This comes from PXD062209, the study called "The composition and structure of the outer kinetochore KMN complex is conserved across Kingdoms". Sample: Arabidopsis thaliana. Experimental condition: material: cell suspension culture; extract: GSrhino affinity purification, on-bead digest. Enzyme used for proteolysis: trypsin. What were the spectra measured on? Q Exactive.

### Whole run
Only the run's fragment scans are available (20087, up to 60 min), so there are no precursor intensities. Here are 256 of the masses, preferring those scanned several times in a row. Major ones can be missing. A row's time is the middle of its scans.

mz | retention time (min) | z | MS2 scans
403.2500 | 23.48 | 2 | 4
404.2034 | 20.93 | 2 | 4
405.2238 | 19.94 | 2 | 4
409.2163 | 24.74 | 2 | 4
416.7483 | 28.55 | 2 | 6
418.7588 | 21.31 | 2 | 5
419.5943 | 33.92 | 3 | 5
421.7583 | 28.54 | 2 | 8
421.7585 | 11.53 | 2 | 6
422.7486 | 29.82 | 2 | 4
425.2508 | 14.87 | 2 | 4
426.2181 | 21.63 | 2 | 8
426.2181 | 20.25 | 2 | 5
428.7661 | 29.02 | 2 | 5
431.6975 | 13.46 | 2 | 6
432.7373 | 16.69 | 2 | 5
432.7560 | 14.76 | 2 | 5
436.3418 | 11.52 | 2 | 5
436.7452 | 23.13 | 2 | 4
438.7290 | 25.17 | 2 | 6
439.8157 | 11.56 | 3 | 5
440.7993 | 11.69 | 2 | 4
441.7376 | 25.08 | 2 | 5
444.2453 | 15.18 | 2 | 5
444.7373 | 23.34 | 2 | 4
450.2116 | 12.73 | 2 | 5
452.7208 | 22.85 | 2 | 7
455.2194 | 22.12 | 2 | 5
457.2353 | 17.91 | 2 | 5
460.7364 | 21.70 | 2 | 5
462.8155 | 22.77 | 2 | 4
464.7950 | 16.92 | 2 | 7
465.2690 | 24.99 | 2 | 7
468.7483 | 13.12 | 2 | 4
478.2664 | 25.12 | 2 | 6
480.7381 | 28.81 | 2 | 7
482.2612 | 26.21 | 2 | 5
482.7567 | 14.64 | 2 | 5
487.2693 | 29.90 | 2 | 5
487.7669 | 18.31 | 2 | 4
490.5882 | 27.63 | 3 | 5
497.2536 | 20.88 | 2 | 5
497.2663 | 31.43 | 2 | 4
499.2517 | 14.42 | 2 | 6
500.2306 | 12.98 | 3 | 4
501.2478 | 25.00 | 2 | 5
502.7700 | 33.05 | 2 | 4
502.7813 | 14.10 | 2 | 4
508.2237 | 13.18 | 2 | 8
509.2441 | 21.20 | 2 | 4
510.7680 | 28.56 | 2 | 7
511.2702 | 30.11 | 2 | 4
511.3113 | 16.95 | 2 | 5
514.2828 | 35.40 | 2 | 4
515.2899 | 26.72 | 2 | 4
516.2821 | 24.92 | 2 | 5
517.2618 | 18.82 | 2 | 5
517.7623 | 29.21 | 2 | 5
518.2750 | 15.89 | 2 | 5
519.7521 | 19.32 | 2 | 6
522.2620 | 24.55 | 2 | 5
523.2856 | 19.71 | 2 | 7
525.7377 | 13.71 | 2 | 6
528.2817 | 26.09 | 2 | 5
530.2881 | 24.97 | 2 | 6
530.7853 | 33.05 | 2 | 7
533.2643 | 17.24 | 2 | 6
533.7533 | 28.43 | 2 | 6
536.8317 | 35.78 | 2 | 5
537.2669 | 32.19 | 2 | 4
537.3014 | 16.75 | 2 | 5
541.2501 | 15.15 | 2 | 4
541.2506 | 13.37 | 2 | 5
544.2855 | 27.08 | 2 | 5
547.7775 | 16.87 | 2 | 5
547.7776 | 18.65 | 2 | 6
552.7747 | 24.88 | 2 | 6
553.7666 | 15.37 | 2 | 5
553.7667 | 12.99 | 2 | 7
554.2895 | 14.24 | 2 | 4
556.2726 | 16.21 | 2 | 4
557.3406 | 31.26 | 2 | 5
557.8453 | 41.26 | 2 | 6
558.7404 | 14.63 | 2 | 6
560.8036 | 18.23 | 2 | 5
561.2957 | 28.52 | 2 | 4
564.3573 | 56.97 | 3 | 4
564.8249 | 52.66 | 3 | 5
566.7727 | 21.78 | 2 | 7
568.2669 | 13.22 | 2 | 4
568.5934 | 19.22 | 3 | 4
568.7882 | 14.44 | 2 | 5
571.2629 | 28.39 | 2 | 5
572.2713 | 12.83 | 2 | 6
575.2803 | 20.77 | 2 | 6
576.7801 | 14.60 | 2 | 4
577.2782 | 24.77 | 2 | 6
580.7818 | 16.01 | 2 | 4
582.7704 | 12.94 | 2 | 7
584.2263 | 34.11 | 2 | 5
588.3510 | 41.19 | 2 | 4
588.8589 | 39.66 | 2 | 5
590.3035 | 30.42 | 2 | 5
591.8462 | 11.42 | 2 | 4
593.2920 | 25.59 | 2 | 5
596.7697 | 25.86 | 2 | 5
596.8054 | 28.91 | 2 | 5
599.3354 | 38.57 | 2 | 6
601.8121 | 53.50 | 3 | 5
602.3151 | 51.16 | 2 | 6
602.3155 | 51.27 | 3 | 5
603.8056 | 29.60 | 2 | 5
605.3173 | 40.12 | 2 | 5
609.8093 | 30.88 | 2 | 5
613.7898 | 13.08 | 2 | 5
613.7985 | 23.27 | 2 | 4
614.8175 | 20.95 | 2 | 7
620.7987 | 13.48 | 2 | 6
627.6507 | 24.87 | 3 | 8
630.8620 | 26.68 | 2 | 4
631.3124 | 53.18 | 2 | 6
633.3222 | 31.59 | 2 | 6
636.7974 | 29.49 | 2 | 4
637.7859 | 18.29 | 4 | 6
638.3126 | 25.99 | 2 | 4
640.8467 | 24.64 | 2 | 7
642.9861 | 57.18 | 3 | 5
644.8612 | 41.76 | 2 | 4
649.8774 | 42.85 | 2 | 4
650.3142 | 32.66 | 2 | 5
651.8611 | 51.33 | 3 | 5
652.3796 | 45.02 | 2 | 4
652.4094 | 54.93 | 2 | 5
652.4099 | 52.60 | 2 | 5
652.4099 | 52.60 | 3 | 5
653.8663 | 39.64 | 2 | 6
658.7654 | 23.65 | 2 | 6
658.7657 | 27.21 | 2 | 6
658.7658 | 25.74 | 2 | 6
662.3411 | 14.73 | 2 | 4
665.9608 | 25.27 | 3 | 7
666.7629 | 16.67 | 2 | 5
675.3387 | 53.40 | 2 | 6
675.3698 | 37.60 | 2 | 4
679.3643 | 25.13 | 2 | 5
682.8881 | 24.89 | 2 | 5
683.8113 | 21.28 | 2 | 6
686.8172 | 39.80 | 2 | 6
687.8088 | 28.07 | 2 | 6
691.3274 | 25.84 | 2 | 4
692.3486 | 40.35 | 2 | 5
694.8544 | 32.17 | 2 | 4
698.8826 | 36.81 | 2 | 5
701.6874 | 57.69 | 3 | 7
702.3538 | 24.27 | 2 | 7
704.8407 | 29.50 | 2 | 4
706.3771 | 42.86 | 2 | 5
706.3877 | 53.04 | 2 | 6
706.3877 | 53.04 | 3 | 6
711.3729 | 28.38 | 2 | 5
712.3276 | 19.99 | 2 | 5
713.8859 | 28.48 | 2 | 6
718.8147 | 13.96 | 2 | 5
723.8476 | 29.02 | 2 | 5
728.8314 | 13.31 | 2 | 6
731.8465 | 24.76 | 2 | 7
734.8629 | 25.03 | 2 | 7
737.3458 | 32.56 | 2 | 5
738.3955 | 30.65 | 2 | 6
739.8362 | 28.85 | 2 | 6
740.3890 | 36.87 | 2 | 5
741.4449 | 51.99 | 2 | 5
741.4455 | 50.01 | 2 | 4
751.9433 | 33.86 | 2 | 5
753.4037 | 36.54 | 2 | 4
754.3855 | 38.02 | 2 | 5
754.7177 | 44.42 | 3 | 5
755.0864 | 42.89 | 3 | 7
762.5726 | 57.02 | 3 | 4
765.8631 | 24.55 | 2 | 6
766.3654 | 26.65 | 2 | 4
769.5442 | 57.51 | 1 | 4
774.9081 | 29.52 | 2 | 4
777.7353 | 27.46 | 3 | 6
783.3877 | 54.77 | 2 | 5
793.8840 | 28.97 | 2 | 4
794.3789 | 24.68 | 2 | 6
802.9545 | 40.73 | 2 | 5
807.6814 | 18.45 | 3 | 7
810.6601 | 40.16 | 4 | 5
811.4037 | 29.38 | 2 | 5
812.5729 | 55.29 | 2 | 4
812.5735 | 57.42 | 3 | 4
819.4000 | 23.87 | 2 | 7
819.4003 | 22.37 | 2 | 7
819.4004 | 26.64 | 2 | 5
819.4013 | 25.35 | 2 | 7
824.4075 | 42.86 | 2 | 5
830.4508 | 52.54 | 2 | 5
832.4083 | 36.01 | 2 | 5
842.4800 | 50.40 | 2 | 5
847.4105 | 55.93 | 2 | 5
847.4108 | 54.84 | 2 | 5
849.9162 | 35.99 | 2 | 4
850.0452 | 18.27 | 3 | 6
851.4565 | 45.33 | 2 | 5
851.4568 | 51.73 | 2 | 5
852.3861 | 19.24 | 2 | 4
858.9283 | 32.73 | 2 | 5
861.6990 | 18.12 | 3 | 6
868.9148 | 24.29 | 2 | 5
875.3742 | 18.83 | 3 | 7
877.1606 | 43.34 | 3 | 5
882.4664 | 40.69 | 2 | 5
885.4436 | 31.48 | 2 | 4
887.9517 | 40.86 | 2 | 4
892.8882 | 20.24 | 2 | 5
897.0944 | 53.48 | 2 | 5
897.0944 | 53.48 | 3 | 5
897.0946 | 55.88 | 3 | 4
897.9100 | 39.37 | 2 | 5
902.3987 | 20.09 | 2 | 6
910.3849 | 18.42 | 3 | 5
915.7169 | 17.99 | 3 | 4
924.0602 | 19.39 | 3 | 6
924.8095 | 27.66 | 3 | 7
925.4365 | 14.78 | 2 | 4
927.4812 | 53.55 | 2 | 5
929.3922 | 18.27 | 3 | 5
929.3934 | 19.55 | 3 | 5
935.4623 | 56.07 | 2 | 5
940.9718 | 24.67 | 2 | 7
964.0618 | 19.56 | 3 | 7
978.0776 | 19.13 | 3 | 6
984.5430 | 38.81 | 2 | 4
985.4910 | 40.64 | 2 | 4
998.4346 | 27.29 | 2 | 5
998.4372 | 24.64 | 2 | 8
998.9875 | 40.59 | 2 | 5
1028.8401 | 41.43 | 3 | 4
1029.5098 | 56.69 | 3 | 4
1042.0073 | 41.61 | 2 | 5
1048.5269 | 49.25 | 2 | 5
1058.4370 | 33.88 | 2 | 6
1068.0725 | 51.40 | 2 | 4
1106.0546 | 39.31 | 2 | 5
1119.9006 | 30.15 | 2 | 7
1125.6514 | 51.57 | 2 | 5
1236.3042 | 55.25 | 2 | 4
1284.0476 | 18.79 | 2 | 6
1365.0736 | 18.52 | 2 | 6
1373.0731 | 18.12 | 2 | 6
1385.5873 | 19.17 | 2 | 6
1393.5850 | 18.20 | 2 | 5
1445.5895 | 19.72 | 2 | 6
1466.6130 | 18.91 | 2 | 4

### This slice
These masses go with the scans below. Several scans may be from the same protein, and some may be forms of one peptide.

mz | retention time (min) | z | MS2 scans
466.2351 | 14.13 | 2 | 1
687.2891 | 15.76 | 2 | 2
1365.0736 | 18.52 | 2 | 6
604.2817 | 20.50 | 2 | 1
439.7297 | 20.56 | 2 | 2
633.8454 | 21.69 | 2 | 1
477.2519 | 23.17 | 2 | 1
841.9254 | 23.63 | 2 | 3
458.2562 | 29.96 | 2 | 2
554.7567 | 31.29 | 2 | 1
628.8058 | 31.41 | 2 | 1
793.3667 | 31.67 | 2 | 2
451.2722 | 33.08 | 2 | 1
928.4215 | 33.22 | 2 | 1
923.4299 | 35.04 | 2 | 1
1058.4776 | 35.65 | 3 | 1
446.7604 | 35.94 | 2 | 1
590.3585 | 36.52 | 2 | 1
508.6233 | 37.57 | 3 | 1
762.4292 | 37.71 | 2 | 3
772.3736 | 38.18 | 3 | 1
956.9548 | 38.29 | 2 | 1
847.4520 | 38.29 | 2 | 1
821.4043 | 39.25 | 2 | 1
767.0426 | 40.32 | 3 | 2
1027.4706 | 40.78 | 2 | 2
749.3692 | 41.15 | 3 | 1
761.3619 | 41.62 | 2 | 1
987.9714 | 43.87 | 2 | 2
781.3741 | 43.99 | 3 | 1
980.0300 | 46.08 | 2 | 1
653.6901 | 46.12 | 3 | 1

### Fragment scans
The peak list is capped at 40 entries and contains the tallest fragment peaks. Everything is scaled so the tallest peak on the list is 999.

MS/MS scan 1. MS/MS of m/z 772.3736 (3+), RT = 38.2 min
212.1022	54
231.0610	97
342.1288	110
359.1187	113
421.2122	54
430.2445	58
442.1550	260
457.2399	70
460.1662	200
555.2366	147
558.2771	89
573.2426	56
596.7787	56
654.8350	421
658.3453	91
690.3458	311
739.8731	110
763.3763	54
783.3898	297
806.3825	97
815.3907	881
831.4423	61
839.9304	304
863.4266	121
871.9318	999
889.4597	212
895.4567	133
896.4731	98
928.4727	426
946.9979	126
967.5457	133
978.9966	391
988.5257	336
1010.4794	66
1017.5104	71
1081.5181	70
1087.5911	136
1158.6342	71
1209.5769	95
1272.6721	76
What it could be:
1) DDQTLLSYGLQADHTVHM(+15.99)VR (98%)
Protein: Ubiquitin domain-containing protein DSK2a (DSK2A, Q9SII9)
Fragment matches:
558.2771  y4
895.4567  y7 +HTV
1010.4794  y8 +D
1081.5181  y9 +A
1209.5769  y10 +Q
690.3458  y12 2+ +GL
815.3907  y14 2+ +SY
871.9318  y15 2+ +L
928.4727  y16 2+ +L
978.9966  y17 2+ +T
231.0610  b2 +DD
359.1187  b3 +Q
460.1662  b4 +T
596.7787  y10-NH3 2+
658.3453  y12-CH4SO 2+
783.3898  y14-CH4SO 2+
806.3825  y14-H2O 2+
839.9304  y15-CH4SO 2+
863.4266  y15-NH3 2+
896.4731  y16-CH4SO 2+
946.9979  y17-CH4SO 2+
442.1550  b4-H2O
555.2366  b5-H2O

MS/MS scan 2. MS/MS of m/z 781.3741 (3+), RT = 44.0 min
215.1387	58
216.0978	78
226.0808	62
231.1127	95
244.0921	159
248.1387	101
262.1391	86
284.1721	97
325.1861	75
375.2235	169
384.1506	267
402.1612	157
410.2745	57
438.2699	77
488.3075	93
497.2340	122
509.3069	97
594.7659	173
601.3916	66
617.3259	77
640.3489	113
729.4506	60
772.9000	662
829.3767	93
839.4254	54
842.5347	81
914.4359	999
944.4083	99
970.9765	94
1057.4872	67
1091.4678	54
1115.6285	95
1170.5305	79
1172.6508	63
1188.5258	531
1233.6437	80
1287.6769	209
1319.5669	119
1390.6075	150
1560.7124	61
What it could be:
1) NEGTIPGIGIAMPFDASSQGDHK (99%)
Protein: Flowering time control protein FY (FY, Q6NLV4)
Fragment matches:
284.1721  y2 +HK
829.3767  y8
944.4083  y9 +D
1091.4678  y10 +F
1188.5258  y11 +P
594.7659  y11 2+
1319.5669  y12 +M
1390.6075  y13 +A
1560.7124  y15 +GI
914.4359  y18 2+ +PGI
970.9765  y19 2+ +I
244.0921  b2 +NE
402.1612  b4 +GT
839.4254  b9
226.0808  b2-H2O
384.1506  b4-H2O
497.2340  b5-H2O
216.0978  a2
215.1387  int. TI
325.1861  int. PGIG
438.2699  int. PGIGI
509.3069  int. PGIGIA

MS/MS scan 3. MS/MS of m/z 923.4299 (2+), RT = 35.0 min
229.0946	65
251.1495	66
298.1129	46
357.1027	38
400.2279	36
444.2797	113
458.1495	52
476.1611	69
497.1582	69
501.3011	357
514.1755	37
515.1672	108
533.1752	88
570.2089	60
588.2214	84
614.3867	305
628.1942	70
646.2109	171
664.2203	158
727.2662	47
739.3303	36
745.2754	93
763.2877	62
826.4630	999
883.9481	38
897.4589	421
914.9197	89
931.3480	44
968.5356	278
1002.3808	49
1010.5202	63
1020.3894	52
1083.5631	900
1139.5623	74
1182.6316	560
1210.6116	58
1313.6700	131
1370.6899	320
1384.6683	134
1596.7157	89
What it could be:
1) DDSGTGMVDAAPDIGPTVK (99%)
Protein: Ribosome-recycling factor, chloroplastic (F28J7.13, Q9SGJ1)
Fragment matches:
444.2797  y4
501.3011  y5 +G
614.3867  y6 +I
826.4630  y8 +PD
968.5356  y10 +AA
1083.5631  y11 +D
1182.6316  y12 +V
1313.6700  y13 +M
1370.6899  y14 +G
476.1611  b5
664.2203  b7 +GM
763.2877  b8 +V
1020.3894  b11 +DAA
357.1027  b4-H2O
458.1495  b5-H2O
515.1672  b6-H2O
646.2109  b7-H2O
745.2754  b8-H2O
931.3480  b10-H2O
1002.3808  b11-H2O
914.9197  precursor-NH3 2+

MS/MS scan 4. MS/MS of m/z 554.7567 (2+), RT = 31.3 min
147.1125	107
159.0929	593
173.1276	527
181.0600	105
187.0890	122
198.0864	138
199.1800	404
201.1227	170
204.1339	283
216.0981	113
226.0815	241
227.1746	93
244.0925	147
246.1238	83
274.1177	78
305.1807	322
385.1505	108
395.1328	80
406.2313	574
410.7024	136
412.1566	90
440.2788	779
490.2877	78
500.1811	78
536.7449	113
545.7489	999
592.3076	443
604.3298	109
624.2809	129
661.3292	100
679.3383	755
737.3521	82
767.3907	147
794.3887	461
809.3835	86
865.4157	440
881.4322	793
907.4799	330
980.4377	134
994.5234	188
What it could be:
1) QDWSWTTGK (99%)
Protein: Uncharacterized protein (AN1_LOCUS17275, A0A654FLZ1)
Fragment matches:
147.1125  y1 +K
204.1339  y2 +G
305.1807  y3 +T
406.2313  y4 +T
592.3076  y5 +W
679.3383  y6 +S
865.4157  y7 +W
980.4377  y8 +D
244.0925  b2 +QD
661.3292  y6-H2O
226.0815  b2-H2O
412.1566  b3-H2O
500.1811  b4-NH3
216.0981  a2
545.7489  precursor-H2O 2+
246.1238  int. WS-CO
274.1177  int. WS
159.0929  immonium W

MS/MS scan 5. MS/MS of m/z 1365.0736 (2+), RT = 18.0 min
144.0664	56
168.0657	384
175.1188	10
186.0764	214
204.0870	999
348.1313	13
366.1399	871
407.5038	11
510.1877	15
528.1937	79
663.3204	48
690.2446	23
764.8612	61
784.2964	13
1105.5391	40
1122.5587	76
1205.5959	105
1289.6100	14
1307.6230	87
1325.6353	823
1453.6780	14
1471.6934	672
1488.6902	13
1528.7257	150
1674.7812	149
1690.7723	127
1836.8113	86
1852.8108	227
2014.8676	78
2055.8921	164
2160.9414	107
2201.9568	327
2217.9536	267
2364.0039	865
What it could be: none found

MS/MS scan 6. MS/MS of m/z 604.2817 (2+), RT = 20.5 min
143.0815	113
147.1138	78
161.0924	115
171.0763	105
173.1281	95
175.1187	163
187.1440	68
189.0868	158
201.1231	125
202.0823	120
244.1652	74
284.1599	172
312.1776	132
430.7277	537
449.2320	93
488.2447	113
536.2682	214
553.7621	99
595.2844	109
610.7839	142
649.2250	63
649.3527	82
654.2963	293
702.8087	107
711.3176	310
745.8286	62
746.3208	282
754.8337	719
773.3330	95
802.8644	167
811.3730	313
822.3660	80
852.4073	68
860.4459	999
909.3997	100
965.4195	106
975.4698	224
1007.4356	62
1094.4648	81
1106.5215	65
What it could be:
1) LGGASGGSDFDPK (90%)
Protein: glutamate dehydrogenase (NADP(+)) (At1g51720, F4I9M9)
Fragment matches:
147.1138  y1 +K
244.1652  y2 +P
822.3660  y8
909.3997  y9 +S
1094.4648  y12 +GGA
488.2447  y4-H2O
595.2844  precursor-H2O 2+

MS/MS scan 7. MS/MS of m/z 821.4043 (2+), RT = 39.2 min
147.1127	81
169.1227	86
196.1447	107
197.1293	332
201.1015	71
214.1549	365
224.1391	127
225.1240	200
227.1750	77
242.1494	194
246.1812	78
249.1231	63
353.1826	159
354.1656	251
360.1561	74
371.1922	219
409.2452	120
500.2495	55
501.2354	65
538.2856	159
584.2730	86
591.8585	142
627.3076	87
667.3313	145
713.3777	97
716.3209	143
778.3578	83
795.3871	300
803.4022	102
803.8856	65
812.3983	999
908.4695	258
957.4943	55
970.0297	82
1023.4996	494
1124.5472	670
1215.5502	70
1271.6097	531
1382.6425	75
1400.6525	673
What it could be:
1) QLEFTDIQEEYVK (99%)
Protein: 26S proteasome regulatory subunit 6B homolog (RPT3, Q9SEI4)
Fragment matches:
147.1127  y1 +K
246.1812  y2 +V
409.2452  y3 +Y
538.2856  y4 +E
667.3313  y5 +E
795.3871  y6 +Q
908.4695  y7 +I
1023.4996  y8 +D
1124.5472  y9 +T
1271.6097  y10 +F
1400.6525  y11 +E
242.1494  b2 +QL
371.1922  b3 +E
778.3578  y6-NH3
627.3076  y10-H2O 2+
1382.6425  y11-H2O
224.1391  b2-H2O
225.1240  b2-NH3
353.1826  b3-H2O
354.1656  b3-NH3
500.2495  b4-H2O
501.2354  b4-NH3
716.3209  b6-H2O
1215.5502  b10-H2O
214.1549  a2
812.3983  precursor-H2O 2+
249.1231  int. FT

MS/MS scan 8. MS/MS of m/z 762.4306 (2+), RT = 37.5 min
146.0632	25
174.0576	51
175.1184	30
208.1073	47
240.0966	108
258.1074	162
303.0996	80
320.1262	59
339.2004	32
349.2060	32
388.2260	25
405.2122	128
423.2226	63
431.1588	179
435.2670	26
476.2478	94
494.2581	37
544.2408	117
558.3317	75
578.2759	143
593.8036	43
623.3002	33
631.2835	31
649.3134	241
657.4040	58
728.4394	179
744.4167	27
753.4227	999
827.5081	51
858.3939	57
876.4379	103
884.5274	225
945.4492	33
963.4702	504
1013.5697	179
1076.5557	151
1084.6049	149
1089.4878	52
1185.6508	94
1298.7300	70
What it could be:
1) QPLTAEGVAVAVNVR (99%)
Protein: Ubiquitin domain-containing protein DSK2a (DSK2A, Q9SII9)
Fragment matches:
175.1184  y1 +R
388.2260  y3 +NV
558.3317  y5 +AV
657.4040  y6 +V
728.4394  y7 +A
827.5081  y8 +V
884.5274  y9 +G
1013.5697  y10 +E
1084.6049  y11 +A
1185.6508  y12 +T
1298.7300  y13 +L
339.2004  b3 +QPL
208.1073  b2-H2O
423.2226  b4-NH3
494.2581  b5-NH3
623.3002  b6-NH3
753.4227  precursor-H2O 2+
240.0966  int. AEG-H2O
258.1074  int. AEG

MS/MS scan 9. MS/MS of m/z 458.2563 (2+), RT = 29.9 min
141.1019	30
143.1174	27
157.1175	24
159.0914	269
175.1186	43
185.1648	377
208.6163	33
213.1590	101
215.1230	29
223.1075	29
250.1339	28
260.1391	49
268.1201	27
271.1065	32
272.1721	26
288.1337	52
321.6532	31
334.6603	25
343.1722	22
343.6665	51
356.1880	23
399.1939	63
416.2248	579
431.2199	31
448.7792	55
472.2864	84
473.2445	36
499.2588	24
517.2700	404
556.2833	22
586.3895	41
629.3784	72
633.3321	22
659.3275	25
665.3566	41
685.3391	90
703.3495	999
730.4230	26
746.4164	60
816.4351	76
What it could be:
1) VLWTPSGR (99%)
Protein: Flowering time control protein FY (FY, Q6NLV4)
Fragment matches:
175.1186  y1 +R
416.2248  y4 +PSG
208.6163  y4 2+
517.2700  y5 +T
703.3495  y6 +W
816.4351  y7 +L
213.1590  b2 +VL
399.1939  y4-NH3
499.2588  y5-H2O
250.1339  y5-H2O 2+
685.3391  y6-H2O
343.1722  y6-H2O 2+
343.6665  y6-NH3 2+
185.1648  a2
260.1391  int. WT-CO
288.1337  int. WT
159.0914  immonium W

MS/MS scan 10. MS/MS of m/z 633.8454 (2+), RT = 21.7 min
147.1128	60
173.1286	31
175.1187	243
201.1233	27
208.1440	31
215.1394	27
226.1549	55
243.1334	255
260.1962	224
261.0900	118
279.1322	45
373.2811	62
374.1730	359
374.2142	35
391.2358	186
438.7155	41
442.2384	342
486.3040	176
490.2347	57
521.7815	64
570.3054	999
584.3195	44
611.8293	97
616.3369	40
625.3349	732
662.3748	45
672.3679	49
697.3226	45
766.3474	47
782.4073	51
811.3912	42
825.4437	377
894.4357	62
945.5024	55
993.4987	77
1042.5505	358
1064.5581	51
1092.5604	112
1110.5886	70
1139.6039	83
What it could be:
1) RAVDYTSTVVR (98%)
Protein: Flowering time control protein FY (FY, Q6NLV4)
Fragment matches:
175.1187  y1 +R
662.3748  y6
825.4437  y7 +Y
1110.5886  y10 +AVD
442.2384  b4
894.4357  b8
993.4987  b9 +V
1092.5604  b10 +V
438.7155  b8-H2O 2+
625.3349  precursor-NH3 2+

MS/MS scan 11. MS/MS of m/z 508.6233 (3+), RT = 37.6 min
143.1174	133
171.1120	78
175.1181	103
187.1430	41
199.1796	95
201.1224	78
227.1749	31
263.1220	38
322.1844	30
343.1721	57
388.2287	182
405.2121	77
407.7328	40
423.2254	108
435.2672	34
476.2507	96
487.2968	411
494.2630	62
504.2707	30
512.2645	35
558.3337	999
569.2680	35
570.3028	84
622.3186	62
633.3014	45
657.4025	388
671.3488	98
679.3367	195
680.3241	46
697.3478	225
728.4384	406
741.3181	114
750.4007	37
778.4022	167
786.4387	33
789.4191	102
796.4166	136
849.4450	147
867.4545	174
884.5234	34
Same neutral mass as scan 8, at another charge and at about the same time. The peaks in common include that scan's y1, y3, y5, y6, y7 and y9.
What it could be:
1) QPLTAEGVAVAVNVR (99%)
Protein: Ubiquitin domain-containing protein DSK2a (DSK2A, Q9SII9)
Fragment matches:
175.1181  y1 +R
388.2287  y3 +NV
487.2968  y4 +V
558.3337  y5 +A
657.4025  y6 +V
728.4384  y7 +A
884.5234  y9 +GV
697.3478  b7
796.4166  b8 +V
867.4545  b9 +A
423.2254  b4-NH3
494.2630  b5-NH3
622.3186  b6-H2O
679.3367  b7-H2O
680.3241  b7-NH3
778.4022  b8-H2O
849.4450  b9-H2O
143.1174  int. VA-CO
171.1120  int. VA

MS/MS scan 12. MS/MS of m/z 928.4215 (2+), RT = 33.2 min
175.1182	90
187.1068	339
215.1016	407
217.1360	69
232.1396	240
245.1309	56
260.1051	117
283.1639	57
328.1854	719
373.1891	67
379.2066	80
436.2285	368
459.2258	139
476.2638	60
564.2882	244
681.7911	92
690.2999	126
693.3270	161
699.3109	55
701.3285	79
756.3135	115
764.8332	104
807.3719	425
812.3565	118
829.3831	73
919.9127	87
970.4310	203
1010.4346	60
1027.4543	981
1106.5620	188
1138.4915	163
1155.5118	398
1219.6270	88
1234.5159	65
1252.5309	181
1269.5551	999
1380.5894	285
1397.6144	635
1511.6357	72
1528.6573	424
What it could be:
1) DVLMQNQGYNEQGFGR (99%)
Protein: Flowering time control protein FY (FY, Q6NLV4)
Fragment matches:
175.1182  y1 +R
232.1396  y2 +G
379.2066  y3 +F
436.2285  y4 +G
564.2882  y5 +Q
693.3270  y6 +E
807.3719  y7 +N
970.4310  y8 +Y
1027.4543  y9 +G
1155.5118  y10 +Q
1269.5551  y11 +N
1397.6144  y12 +Q
699.3109  y12 2+
1528.6573  y13 +M
764.8332  y13 2+
215.1016  b2 +DV
328.1854  b3 +L
459.2258  b4 +M
701.3285  b6 +QN
829.3831  b7 +Q
1010.4346  y9-NH3
1138.4915  y10-NH3
1252.5309  y11-NH3
1380.5894  y12-NH3
690.2999  y12-H2O 2+
1511.6357  y13-NH3
756.3135  y13-NH3 2+
812.3565  b7-NH3
187.1068  a2
919.9127  precursor-NH3 2+
217.1360  int. LM-CO
245.1309  int. LM
260.1051  int. MQ
373.1891  int. LMQ

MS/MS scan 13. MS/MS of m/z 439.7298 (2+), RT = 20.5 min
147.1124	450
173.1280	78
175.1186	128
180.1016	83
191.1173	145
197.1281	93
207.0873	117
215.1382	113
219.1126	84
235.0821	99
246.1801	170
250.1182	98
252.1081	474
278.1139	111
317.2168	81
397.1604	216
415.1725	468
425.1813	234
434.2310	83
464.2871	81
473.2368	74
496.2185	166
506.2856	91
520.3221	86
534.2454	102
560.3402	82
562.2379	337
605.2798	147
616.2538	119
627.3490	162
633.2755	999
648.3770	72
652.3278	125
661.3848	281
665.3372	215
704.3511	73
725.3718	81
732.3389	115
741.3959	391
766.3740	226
What it could be:
1) HNYFAVK (99%)
Protein: Pectinesterase 2 (PME2, Q42534)
Fragment matches:
147.1124  y1 +K
246.1801  y2 +V
317.2168  y3 +A
464.2871  y4 +F
627.3490  y5 +Y
741.3959  y6 +N
252.1081  b2 +HN
415.1725  b3 +Y
562.2379  b4 +F
633.2755  b5 +A
732.3389  b6 +V
235.0821  b2-NH3
397.1604  b3-H2O
616.2538  b5-NH3
534.2454  a4
605.2798  a5
704.3511  a6
191.1173  int. FA-CO
219.1126  int. FA
250.1182  int. NY-CO
278.1139  int. NY
425.1813  int. NYF
496.2185  int. NYFA

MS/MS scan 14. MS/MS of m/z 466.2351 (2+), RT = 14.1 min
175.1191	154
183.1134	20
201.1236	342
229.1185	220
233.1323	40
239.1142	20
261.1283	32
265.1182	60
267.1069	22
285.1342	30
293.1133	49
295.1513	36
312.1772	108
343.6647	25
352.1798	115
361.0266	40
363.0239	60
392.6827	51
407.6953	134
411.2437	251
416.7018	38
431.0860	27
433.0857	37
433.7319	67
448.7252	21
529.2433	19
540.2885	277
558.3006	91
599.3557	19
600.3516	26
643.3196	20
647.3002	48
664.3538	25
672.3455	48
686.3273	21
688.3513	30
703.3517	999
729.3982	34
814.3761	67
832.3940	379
What it could be:
1) VEYEVHR (99%)
Protein: AP-2 complex subunit sigma (AP17, Q84WL9)
Fragment matches:
175.1191  y1 +R
312.1772  y2 +H
411.2437  y3 +V
540.2885  y4 +E
703.3517  y5 +Y
352.1798  y5 2+
832.3940  y6 +E
416.7018  y6 2+
229.1185  b2 +VE
295.1513  y2-NH3
686.3273  y5-NH3
343.6647  y5-NH3 2+
814.3761  y6-H2O
407.6953  y6-H2O 2+
201.1236  a2
265.1182  int. EY-CO
293.1133  int. EY
529.2433  int. YEVH

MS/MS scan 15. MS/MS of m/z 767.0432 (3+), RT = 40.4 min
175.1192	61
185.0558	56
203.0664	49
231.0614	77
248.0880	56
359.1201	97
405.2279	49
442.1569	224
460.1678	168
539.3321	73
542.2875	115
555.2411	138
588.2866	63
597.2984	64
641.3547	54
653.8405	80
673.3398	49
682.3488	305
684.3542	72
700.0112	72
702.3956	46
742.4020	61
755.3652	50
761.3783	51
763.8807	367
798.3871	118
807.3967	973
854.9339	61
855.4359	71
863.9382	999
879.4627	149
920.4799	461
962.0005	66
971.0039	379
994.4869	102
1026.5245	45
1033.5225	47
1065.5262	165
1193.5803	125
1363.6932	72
Relative to scan 1, the neutral mass is about 15.99 Da lighter. Recurring here: that scan's b2, b3 and b4. Shifted by that mass: that scan's y4 to 542.2875, y7 to 879.4627, y8 to 994.4869, y9 to 1065.5262, y10 to 1193.5803.
What it could be:
1) DDQTLLSYGLQADHTVHMVR (99%)
Protein: Ubiquitin domain-containing protein DSK2a (DSK2A, Q9SII9)
Fragment matches:
175.1192  y1 +R
405.2279  y3 +MV
542.2875  y4 +H
641.3547  y5 +V
742.4020  y6 +T
879.4627  y7 +H
994.4869  y8 +D
1065.5262  y9 +A
1193.5803  y10 +Q
597.2984  y10 2+
653.8405  y11 2+ +L
1363.6932  y12 +G
682.3488  y12 2+
763.8807  y13 2+ +Y
807.3967  y14 2+ +S
863.9382  y15 2+ +L
920.4799  y16 2+ +L
971.0039  y17 2+ +T
231.0614  b2 +DD
359.1201  b3 +Q
460.1678  b4 +T
588.2866  y10-H2O 2+
673.3398  y12-H2O 2+
798.3871  y14-H2O 2+
854.9339  y15-H2O 2+
962.0005  y17-H2O 2+
1026.5245  y18-NH3 2+
442.1569  b4-H2O
555.2411  b5-H2O
203.0664  a2
855.4359  y15-H2O 2+ isotope

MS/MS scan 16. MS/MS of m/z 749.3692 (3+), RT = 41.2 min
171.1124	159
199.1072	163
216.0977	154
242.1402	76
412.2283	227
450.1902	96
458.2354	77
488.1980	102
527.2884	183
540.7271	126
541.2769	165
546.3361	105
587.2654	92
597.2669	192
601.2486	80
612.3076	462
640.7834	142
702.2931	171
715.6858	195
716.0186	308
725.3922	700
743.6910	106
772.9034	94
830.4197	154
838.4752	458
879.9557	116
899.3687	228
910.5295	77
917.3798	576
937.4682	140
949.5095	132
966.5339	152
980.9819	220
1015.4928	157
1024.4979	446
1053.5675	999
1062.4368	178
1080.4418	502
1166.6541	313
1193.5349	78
What it could be:
1) TPSSDVDSQYISQLLAEHQK (98%)
Protein: KH domain-containing protein At3g08620 (At3g08620, Q8GYR4)
Fragment matches:
412.2283  y3 +HQK
541.2769  y4 +E
612.3076  y5 +A
725.3922  y6 +L
838.4752  y7 +L
966.5339  y8 +Q
1053.5675  y9 +S
527.2884  y9 2+
1166.6541  y10 +I
772.9034  y13 2+ +SQY
830.4197  y14 2+ +D
879.9557  y15 2+ +V
937.4682  y16 2+ +D
980.9819  y17 2+ +S
1024.4979  y18 2+ +S
715.6858  y19 3+ +P
199.1072  b2 +TP
488.1980  b5 +SSD
587.2654  b6 +V
702.2931  b7 +D
917.3798  b9 +SQ
1080.4418  b10 +Y
1193.5349  b11 +I
949.5095  y8-NH3
1015.4928  y18-H2O 2+
899.3687  b9-H2O
1062.4368  b10-H2O
171.1124  a2
743.6910  precursor-NH3 3+
216.0977  int. SQ
601.2486  int. PSSDVD
716.0186  y19 3+ isotope

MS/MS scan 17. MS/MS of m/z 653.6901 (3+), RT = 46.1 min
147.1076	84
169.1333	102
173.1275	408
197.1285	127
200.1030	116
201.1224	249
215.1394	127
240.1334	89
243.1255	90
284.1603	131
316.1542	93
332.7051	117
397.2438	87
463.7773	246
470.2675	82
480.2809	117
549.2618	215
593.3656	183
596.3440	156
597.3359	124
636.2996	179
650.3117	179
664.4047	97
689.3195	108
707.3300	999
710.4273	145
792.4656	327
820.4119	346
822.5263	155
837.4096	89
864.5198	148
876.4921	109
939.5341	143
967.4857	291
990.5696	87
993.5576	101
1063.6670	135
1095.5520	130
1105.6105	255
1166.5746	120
What it could be:
1) VTPVSPVLAQFLGTGETSR (99%)
Protein: DM2 domain-containing protein (At3g03590, A0A384LAY0)
Fragment matches:
549.2618  y5
650.3117  y6 +T
707.3300  y7 +G
820.4119  y8 +L
967.4857  y9 +F
1095.5520  y10 +Q
1166.5746  y11 +A
201.1224  b2 +VT
397.2438  b4 +PV
864.5198  b9
689.3195  y7-H2O
173.1275  a2
169.1333  int. PV-CO
197.1285  int. PV
200.1030  int. AQ
284.1603  int. PVS
480.2809  int. PVSPV
593.3656  int. PVSPVL

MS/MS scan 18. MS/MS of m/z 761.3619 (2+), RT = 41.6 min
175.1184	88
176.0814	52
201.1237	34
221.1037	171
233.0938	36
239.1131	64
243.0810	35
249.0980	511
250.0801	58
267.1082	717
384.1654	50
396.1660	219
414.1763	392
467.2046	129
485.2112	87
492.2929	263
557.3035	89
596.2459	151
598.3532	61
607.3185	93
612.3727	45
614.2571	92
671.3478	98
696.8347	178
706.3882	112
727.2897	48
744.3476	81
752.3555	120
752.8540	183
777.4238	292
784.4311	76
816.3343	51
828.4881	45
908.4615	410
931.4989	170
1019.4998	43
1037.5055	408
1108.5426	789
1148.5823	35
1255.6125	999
What it could be:
1) EHFAEMAVDAVFR (99%)
Protein: T-complex protein 1 subunit beta (CCT2, Q940P8)
Fragment matches:
175.1184  y1 +R
492.2929  y4 +AVF
607.3185  y5 +D
706.3882  y6 +V
777.4238  y7 +A
908.4615  y8 +M
1037.5055  y9 +E
1108.5426  y10 +A
1255.6125  y11 +F
696.8347  y12 2+ +H
267.1082  b2 +EH
414.1763  b3 +F
485.2112  b4 +A
614.2571  b5 +E
816.3343  b7 +MA
1019.4998  y9-H2O
249.0980  b2-H2O
396.1660  b3-H2O
467.2046  b4-H2O
596.2459  b5-H2O
727.2897  b6-H2O
239.1131  a2
752.3555  precursor-H2O 2+
752.8540  precursor-NH3 2+

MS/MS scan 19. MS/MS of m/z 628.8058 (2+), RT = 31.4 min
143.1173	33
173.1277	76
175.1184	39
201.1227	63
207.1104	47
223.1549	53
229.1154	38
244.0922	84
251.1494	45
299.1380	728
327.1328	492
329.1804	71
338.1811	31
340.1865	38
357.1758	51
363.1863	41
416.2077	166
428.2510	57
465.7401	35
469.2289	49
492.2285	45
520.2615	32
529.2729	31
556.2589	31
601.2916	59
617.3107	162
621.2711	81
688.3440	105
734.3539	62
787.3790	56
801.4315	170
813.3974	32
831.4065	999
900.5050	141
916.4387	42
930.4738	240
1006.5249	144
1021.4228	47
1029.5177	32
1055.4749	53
What it could be:
1) YYVPLEESEK (99%)
Protein: AP-2 complex subunit sigma (AP17, Q84WL9)
Fragment matches:
363.1863  y3 +SEK
492.2285  y4 +E
621.2711  y5 +E
734.3539  y6 +L
831.4065  y7 +P
416.2077  y7 2+
930.4738  y8 +V
465.7401  y8 2+
327.1328  b2 +YY
813.3974  y7-H2O
299.1380  a2
340.1865  int. PLE
469.2289  int. PLEE
556.2589  int. PLEES

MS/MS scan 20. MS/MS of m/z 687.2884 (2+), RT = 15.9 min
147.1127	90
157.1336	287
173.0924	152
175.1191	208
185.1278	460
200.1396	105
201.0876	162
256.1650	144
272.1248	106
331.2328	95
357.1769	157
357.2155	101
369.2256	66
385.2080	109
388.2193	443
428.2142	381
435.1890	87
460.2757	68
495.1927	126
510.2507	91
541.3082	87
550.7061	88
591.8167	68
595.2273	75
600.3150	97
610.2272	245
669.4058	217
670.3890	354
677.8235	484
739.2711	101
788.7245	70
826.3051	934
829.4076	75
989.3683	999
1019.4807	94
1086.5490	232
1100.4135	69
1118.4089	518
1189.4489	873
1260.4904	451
What it could be: unassigned

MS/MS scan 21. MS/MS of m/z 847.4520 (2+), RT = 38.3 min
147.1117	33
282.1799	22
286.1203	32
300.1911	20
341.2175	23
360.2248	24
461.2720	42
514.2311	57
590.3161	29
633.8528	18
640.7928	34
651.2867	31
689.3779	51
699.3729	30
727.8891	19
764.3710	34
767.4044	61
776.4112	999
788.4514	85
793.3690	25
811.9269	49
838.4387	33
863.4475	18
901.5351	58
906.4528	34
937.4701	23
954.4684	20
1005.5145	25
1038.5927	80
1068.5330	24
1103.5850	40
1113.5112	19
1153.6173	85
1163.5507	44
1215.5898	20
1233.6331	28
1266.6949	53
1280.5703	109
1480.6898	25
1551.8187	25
What it could be:
1) AAPGMLDHIVVETGGVK (99%)
Protein: Ribosome-recycling factor, chloroplastic (F28J7.13, Q9SGJ1)
Fragment matches:
147.1117  y1 +K
360.2248  y4 +GGV
461.2720  y5 +T
590.3161  y6 +E
689.3779  y7 +V
788.4514  y8 +V
901.5351  y9 +I
1038.5927  y10 +H
1153.6173  y11 +D
1266.6949  y12 +L
633.8528  y12 2+
699.3729  y13 2+ +M
727.8891  y14 2+ +G
1551.8187  y15 +P
776.4112  y15 2+
811.9269  y16 2+ +A
793.3690  b8
906.4528  b9 +I
1005.5145  b10 +V
1233.6331  b12 +VE
767.4044  y15-H2O 2+
838.4387  precursor-H2O 2+
286.1203  int. PGM
514.2311  int. PGMLD
651.2867  int. PGMLDH

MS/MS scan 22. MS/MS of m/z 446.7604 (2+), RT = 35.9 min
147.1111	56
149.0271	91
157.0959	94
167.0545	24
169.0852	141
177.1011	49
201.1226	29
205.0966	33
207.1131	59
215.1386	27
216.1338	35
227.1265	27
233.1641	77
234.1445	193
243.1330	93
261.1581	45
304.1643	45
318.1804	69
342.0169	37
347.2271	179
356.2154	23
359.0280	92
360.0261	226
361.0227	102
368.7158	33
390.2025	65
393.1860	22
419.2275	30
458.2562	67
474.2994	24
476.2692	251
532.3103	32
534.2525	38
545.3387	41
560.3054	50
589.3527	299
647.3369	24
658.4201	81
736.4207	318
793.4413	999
What it could be:
1) VGFLEISK (99%)
Protein: DM2 domain-containing protein (At3g03590, A0A384LAY0)
Fragment matches:
147.1111  y1 +K
234.1445  y2 +S
347.2271  y3 +I
476.2692  y4 +E
589.3527  y5 +L
736.4207  y6 +F
368.7158  y6 2+
793.4413  y7 +G
157.0959  b2 +VG
304.1643  b3 +F
216.1338  y2-H2O
458.2562  y4-H2O
177.1011  int. GF-CO
201.1226  int. IS
205.0966  int. GF
215.1386  int. LE-CO
233.1641  int. FL-CO
243.1330  int. LE
261.1581  int. FL
318.1804  int. GFL
356.2154  int. LEI
390.2025  int. FLE

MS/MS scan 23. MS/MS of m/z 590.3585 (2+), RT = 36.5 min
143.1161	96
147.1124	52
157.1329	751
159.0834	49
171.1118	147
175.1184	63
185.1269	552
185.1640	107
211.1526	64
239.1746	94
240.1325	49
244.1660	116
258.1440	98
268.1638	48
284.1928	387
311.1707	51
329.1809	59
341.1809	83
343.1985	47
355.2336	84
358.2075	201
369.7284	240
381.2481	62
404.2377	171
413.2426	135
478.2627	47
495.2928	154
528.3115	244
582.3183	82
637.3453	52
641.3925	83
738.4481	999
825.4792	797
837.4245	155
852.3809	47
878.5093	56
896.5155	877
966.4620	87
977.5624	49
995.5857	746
What it could be:
1) AIVASPLGLNPK (99%)
Protein: Ribosome-recycling factor, chloroplastic (F28J7.13, Q9SGJ1)
Fragment matches:
147.1124  y1 +K
244.1660  y2 +P
358.2075  y3 +N
528.3115  y5 +GL
641.3925  y6 +L
738.4481  y7 +P
369.7284  y7 2+
825.4792  y8 +S
413.2426  y8 2+
896.5155  y9 +A
995.5857  y10 +V
185.1269  b2 +AI
284.1928  b3 +V
355.2336  b4 +A
341.1809  y3-NH3
404.2377  y8-H2O 2+
878.5093  y9-H2O
157.1329  a2
143.1161  int. VA-CO
171.1118  int. VA
240.1325  int. VAS-H2O
258.1440  int. VAS
268.1638  int. PLG
381.2481  int. PLGL
495.2928  int. PLGLN

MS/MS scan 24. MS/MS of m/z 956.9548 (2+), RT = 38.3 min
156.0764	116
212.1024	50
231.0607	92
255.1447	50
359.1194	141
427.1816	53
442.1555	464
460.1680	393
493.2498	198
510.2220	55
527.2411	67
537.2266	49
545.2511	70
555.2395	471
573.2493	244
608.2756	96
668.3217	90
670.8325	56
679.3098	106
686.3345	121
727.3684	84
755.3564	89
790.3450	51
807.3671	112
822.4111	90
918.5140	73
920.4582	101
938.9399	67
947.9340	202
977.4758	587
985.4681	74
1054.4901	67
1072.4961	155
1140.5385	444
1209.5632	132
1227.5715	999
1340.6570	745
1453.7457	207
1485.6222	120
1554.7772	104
Compared with scan 15, the neutral mass is about 386.21 Da lighter. Recurring here: that scan's b2, b3 and b4. Shifted by that mass: scan 15's y4 to 156.0764 (y1 here), y5 to 255.1447 (y2 here), y7 to 493.2498 (y4 here), y8 to 608.2756 (y5 here), y9 to 679.3098 (y6 here).
What it could be:
1) DDQTLLSYGLQADHTVH (99%)
Protein: Ubiquitin domain-containing protein DSK2a (DSK2A, Q9SII9)
Fragment matches:
156.0764  y1 +H
255.1447  y2 +V
493.2498  y4 +HT
608.2756  y5 +D
679.3098  y6 +A
807.3671  y7 +Q
920.4582  y8 +L
977.4758  y9 +G
1140.5385  y10 +Y
1227.5715  y11 +S
1340.6570  y12 +L
670.8325  y12 2+
1453.7457  y13 +L
727.3684  y13 2+
1554.7772  y14 +T
231.0607  b2 +DD
359.1194  b3 +Q
460.1680  b4 +T
573.2493  b5 +L
686.3345  b6 +L
790.3450  y7-NH3
1209.5632  y11-H2O
442.1555  b4-H2O
555.2395  b5-H2O
668.3217  b6-H2O
755.3564  b7-H2O
545.2511  a5

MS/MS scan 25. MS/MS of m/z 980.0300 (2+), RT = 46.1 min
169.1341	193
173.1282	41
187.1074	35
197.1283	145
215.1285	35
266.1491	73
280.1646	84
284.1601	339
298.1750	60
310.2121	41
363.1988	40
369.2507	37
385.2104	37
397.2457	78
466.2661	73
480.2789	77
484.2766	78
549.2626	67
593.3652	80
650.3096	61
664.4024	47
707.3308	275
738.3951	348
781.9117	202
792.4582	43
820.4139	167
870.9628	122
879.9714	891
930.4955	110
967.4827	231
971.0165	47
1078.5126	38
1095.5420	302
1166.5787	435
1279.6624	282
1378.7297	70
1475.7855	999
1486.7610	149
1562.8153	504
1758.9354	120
Same neutral mass as scan 17, in a different charge state and at about the same time. The peaks in common include that scan's b4, y5, y6, y7, y8, y9, y10 and y11.
What it could be:
1) VTPVSPVLAQFLGTGETSR (99%)
Protein: DM2 domain-containing protein (At3g03590, A0A384LAY0)
Fragment matches:
363.1988  y3 +TSR
549.2626  y5 +GE
650.3096  y6 +T
707.3308  y7 +G
820.4139  y8 +L
967.4827  y9 +F
1095.5420  y10 +Q
1166.5787  y11 +A
1279.6624  y12 +L
1378.7297  y13 +V
1475.7855  y14 +P
738.3951  y14 2+
1562.8153  y15 +S
781.9117  y15 2+
1758.9354  y17 +PV
879.9714  y17 2+
930.4955  y18 2+ +T
298.1750  b3 +VTP
397.2457  b4 +V
484.2766  b5 +S
1078.5126  y10-NH3
870.9628  y17-H2O 2+
280.1646  b3-H2O
466.2661  b5-H2O
173.1282  a2
369.2507  a4
971.0165  precursor-H2O 2+
169.1341  int. PV-CO
187.1074  int. VS
197.1283  int. PV
266.1491  int. PVS-H2O
284.1601  int. PVS
310.2121  int. PVL
385.2104  int. TPVS
480.2789  int. PVSPV
593.3652  int. PVSPVL

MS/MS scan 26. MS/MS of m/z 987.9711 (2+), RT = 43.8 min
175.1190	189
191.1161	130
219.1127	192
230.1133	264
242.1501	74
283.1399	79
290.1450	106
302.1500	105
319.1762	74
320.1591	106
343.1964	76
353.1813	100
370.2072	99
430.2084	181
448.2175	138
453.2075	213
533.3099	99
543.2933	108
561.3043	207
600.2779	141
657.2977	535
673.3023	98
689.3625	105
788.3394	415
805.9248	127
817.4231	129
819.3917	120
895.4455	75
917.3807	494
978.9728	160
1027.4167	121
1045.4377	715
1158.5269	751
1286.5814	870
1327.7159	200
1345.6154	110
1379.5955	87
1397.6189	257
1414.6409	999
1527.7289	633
What it could be:
1) FATQLQQLQEMGFYDR (99%)
Protein: Ubiquitin domain-containing protein DSK2a (DSK2A, Q9SII9)
Fragment matches:
175.1190  y1 +R
290.1450  y2 +D
453.2075  y3 +Y
600.2779  y4 +F
657.2977  y5 +G
788.3394  y6 +M
917.3807  y7 +E
1045.4377  y8 +Q
1158.5269  y9 +L
1286.5814  y10 +Q
1414.6409  y11 +Q
1527.7289  y12 +L
219.1127  b2 +FA
320.1591  b3 +T
448.2175  b4 +Q
561.3043  b5 +L
689.3625  b6 +Q
817.4231  b7 +Q
1027.4167  y8-H2O
1397.6189  y11-NH3
819.3917  y13-H2O 2+
302.1500  b3-H2O
430.2084  b4-H2O
543.2933  b5-H2O
191.1161  a2
533.3099  a5
978.9728  precursor-H2O 2+
230.1133  int. TQ
242.1501  int. QL
343.1964  int. TQL
370.2072  int. QLQ

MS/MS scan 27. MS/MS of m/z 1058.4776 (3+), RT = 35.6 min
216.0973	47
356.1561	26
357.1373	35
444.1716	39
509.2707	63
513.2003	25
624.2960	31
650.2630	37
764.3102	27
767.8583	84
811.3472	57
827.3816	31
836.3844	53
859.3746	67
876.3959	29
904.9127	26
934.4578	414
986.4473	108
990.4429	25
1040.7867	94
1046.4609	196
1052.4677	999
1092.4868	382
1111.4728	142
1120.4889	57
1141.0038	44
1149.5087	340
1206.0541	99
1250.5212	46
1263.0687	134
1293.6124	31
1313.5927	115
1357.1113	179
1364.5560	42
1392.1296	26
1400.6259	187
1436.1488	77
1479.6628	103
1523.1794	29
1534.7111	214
What it could be:
1) QSSASSTNINPDYHHPSGPFDPNVDSFGAK (99%)
Protein: Flowering time control protein FY (FY, Q6NLV4)
Fragment matches:
509.2707  y5
624.2960  y6 +D
934.4578  y9 +PNV
1293.6124  y12 +PFD
1534.7111  y15 +PSG
767.8583  y15 2+
836.3844  y16 2+ +H
904.9127  y17 2+ +H
986.4473  y18 2+ +Y
1092.4868  y20 2+ +PD
1149.5087  y21 2+ +N
1206.0541  y22 2+ +I
1263.0687  y23 2+ +N
1313.5927  y24 2+ +T
1357.1113  y25 2+ +S
1400.6259  y26 2+ +S
1436.1488  y27 2+ +A
1479.6628  y28 2+ +S
1523.1794  y29 2+ +S
216.0973  b2 +QS
876.3959  b9
990.4429  b10 +N
1120.4889  b21 2+
827.3816  y16-H2O 2+
1141.0038  y21-NH3 2+
356.1561  b4-H2O
357.1373  b4-NH3
444.1716  b5-NH3
859.3746  b9-NH3
811.3472  b15-H2O 2+
1111.4728  b21-H2O 2+
1052.4677  precursor-H2O 3+
650.2630  int. PDYHH

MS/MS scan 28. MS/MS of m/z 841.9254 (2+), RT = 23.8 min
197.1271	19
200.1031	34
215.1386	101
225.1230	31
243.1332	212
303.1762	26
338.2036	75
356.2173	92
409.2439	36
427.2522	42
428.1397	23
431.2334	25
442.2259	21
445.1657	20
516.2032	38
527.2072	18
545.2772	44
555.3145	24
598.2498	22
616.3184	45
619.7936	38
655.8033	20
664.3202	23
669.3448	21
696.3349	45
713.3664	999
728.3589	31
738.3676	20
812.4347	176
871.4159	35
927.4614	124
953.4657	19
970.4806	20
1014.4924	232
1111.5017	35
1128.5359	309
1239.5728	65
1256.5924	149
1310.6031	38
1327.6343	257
What it could be:
1) ELIAQNSDVPANQQR (99%)
Protein: Ubiquitin domain-containing protein DSK2a (DSK2A, Q9SII9)
Fragment matches:
303.1762  y2 +QR
431.2334  y3 +Q
545.2772  y4 +N
616.3184  y5 +A
713.3664  y6 +P
812.4347  y7 +V
927.4614  y8 +D
1014.4924  y9 +S
1128.5359  y10 +N
1256.5924  y11 +Q
1327.6343  y12 +A
664.3202  y12 2+
243.1332  b2 +EL
356.2173  b3 +I
427.2522  b4 +A
555.3145  b5 +Q
871.4159  b8 +NSD
970.4806  b9 +V
696.3349  y6-NH3
1111.5017  y10-NH3
1239.5728  y11-NH3
619.7936  y11-H2O 2+
1310.6031  y12-NH3
655.8033  y12-NH3 2+
225.1230  b2-H2O
338.2036  b3-H2O
409.2439  b4-H2O
215.1386  a2
197.1271  int. VP
200.1031  int. AQ
445.1657  int. QNSD

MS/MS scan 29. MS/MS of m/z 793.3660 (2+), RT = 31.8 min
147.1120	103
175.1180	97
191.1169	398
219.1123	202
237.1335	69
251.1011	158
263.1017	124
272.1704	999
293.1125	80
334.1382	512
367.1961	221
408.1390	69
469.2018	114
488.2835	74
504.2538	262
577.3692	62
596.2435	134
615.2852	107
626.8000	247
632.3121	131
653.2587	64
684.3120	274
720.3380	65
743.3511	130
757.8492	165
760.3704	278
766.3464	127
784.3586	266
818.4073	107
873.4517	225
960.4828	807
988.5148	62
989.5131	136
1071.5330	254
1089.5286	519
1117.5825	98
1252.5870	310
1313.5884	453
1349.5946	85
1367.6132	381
What it could be:
1) AFDYESLQQHGYK (99%)
Protein: Uncharacterized protein (AN1_LOCUS17275, A0A654FLZ1)
Fragment matches:
147.1120  y1 +K
367.1961  y3 +GY
504.2538  y4 +H
632.3121  y5 +Q
760.3704  y6 +Q
873.4517  y7 +L
960.4828  y8 +S
1089.5286  y9 +E
1252.5870  y10 +Y
626.8000  y10 2+
1367.6132  y11 +D
684.3120  y11 2+
757.8492  y12 2+ +F
219.1123  b2 +AF
334.1382  b3 +D
615.2852  y5-NH3
743.3511  y6-NH3
1349.5946  y11-H2O
191.1169  a2
784.3586  precursor-H2O 2+
263.1017  int. FD
293.1125  int. YE
408.1390  int. DYE

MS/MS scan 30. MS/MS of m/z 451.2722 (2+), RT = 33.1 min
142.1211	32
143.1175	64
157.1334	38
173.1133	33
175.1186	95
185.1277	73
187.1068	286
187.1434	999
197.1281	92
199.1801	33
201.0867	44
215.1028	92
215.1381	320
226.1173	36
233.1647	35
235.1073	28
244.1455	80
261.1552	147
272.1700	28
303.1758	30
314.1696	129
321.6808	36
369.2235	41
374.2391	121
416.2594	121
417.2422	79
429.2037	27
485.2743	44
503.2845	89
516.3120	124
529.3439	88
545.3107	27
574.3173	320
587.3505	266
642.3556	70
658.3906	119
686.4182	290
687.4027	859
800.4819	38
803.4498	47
What it could be:
1) TLLAELNK (99%)
Protein: GPN-loop GTPase 3 (C24_LOCUS17771, A0A5S9XS00)
Fragment matches:
261.1552  y2 +NK
374.2391  y3 +L
503.2845  y4 +E
574.3173  y5 +A
687.4027  y6 +L
800.4819  y7 +L
215.1381  b2 +TL
485.2743  y4-H2O
197.1281  b2-H2O
187.1434  a2
157.1334  int. LA-CO
185.1277  int. LA
201.0867  int. AE
314.1696  int. LAE

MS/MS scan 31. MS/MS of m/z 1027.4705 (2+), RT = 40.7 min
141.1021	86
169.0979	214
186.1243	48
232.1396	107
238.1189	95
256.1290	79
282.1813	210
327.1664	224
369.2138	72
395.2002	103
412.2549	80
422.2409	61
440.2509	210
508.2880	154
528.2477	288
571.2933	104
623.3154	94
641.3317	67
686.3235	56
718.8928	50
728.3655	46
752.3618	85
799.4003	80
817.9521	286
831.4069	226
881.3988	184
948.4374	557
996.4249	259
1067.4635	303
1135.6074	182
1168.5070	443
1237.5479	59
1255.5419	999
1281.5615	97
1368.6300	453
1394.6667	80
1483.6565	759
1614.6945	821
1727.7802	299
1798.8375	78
What it could be:
1) ASPALMDLSTADEEDLYGR (99%)
Protein: 26S proteasome regulatory subunit 6B homolog (RPT3, Q9SEI4)
Fragment matches:
232.1396  y2 +GR
395.2002  y3 +Y
508.2880  y4 +L
623.3154  y5 +D
752.3618  y6 +E
881.3988  y7 +E
996.4249  y8 +D
1067.4635  y9 +A
1168.5070  y10 +T
1255.5419  y11 +S
1368.6300  y12 +L
1483.6565  y13 +D
1614.6945  y14 +M
1727.7802  y15 +L
948.4374  y17 2+ +PA
256.1290  b3 +ASP
327.1664  b4 +A
440.2509  b5 +L
571.2933  b6 +M
686.3235  b7 +D
799.4003  b8 +L
238.1189  b3-H2O
422.2409  b5-H2O
412.2549  a5
141.1021  int. PA-CO
169.0979  int. PA
282.1813  int. PAL
369.2138  int. SPAL
528.2477  int. PALMD
641.3317  int. PALMDL

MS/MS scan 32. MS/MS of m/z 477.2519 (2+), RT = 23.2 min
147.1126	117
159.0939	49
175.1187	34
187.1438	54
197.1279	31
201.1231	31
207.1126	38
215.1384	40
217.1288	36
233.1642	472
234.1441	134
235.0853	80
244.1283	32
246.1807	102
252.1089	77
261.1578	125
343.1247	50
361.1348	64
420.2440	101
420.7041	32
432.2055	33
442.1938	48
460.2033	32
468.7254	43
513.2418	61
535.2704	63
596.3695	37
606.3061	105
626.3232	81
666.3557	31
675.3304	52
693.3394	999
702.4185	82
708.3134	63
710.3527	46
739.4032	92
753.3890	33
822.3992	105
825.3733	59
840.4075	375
What it could be:
1) LFSADSVSK (99%)
Protein: DEAD-box ATP-dependent RNA helicase 16 (RH16, Q9SW44)
Fragment matches:
147.1126  y1 +K
234.1441  y2 +S
420.2440  y4 +SV
535.2704  y5 +D
606.3061  y6 +A
693.3394  y7 +S
840.4075  y8 +F
420.7041  y8 2+
261.1578  b2 +LF
675.3304  y7-H2O
822.3992  y8-H2O
233.1642  a2
361.1348  int. SADS

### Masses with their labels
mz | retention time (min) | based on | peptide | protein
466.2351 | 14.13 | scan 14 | VEYEVHR | AP17
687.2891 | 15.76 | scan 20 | unassigned | -
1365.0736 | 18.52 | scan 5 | unassigned | -
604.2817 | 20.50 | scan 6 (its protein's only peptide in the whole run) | LGGASGGSDFDPK | glutamate dehydrogenase (NADP(+)) (F4I9M9) (rests on one peptide)
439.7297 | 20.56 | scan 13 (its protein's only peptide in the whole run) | HNYFAVK | PME2 (rests on one peptide)
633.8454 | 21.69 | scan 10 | RAVDYTSTVVR | FY
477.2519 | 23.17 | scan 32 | LFSADSVSK | RH16
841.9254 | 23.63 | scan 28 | ELIAQNSDVPANQQR | DSK2A
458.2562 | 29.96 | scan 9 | VLWTPSGR | FY
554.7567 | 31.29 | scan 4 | QDWSWTTGK | Uncharacterized protein (A0A654FLZ1)
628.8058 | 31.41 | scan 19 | YYVPLEESEK | AP17
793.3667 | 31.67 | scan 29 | AFDYESLQQHGYK | Uncharacterized protein (A0A654FLZ1)
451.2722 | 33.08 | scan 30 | TLLAELNK | GPN-loop GTPase 3 (A0A5S9XS00)
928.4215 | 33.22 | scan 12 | DVLMQNQGYNEQGFGR | FY
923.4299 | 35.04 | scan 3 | DDSGTGMVDAAPDIGPTVK | F28J7.13
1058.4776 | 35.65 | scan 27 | QSSASSTNINPDYHHPSGPFDPNVDSFGAK | FY
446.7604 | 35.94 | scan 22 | VGFLEISK | DM2 domain-containing protein (A0A384LAY0)
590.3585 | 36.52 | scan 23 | AIVASPLGLNPK | F28J7.13
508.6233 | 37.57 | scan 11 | QPLTAEGVAVAVNVR | DSK2A
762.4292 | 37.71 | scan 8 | QPLTAEGVAVAVNVR | DSK2A
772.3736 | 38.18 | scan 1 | DDQTLLSYGLQADHTVHM(+15.99)VR | DSK2A
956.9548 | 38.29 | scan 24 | DDQTLLSYGLQADHTVH | DSK2A
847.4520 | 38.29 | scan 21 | AAPGMLDHIVVETGGVK | F28J7.13
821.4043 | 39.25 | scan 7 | QLEFTDIQEEYVK | RPT3
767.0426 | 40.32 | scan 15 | DDQTLLSYGLQADHTVHMVR | DSK2A
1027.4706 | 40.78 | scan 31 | ASPALMDLSTADEEDLYGR | RPT3
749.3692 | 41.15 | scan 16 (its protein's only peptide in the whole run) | TPSSDVDSQYISQLLAEHQK | At3g08620 (rests on one peptide)
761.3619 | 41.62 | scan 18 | EHFAEMAVDAVFR | CCT2
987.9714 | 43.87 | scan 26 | FATQLQQLQEMGFYDR | DSK2A
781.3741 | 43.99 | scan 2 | NEGTIPGIGIAMPFDASSQGDHK | FY
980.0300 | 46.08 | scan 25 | VTPVSPVLAQFLGTGETSR | DM2 domain-containing protein (A0A384LAY0)
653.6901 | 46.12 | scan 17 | VTPVSPVLAQFLGTGETSR | DM2 domain-containing protein (A0A384LAY0)

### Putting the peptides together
- Scans 1, 8, 11, 15, 24, 26 and 28: 5 peptides of Ubiquitin domain-containing protein DSK2a (DSK2A, Q9SII9). These scans cover residues 9-23, 45-59, 69-88 and 496-511 of its 538 residues.
- Scans 2, 9, 10, 12 and 27: 5 peptides of Flowering time control protein FY (FY, Q6NLV4). These scans cover residues 21-50, 59-69, 129-136, 415-430 and 454-476 of its 647 residues.
- Scans 3, 21 and 23: 3 peptides of Ribosome-recycling factor, chloroplastic (F28J7.13, Q9SGJ1). These scans cover residues 71-89, 115-131 and 164-175 of its 284 residues.
- Scans 4 and 29: 2 peptides of Uncharacterized protein (AN1_LOCUS17275, A0A654FLZ1). These scans cover residues 63-75 and 89-97 of its 178 residues.
- Scans 7 and 31: 2 peptides of 26S proteasome regulatory subunit 6B homolog (RPT3, Q9SEI4). These scans cover residues 15-33 and 40-52 of its 408 residues.
- Scans 14 and 19: 2 peptides of AP-2 complex subunit sigma (AP17, Q84WL9). These scans cover residues 19-28 and 31-37 of its 142 residues.
- Scans 17, 22 and 25: 2 peptides of DM2 domain-containing protein (At3g03590, A0A384LAY0). These scans cover residues 67-85 and 126-133 of its 143 residues.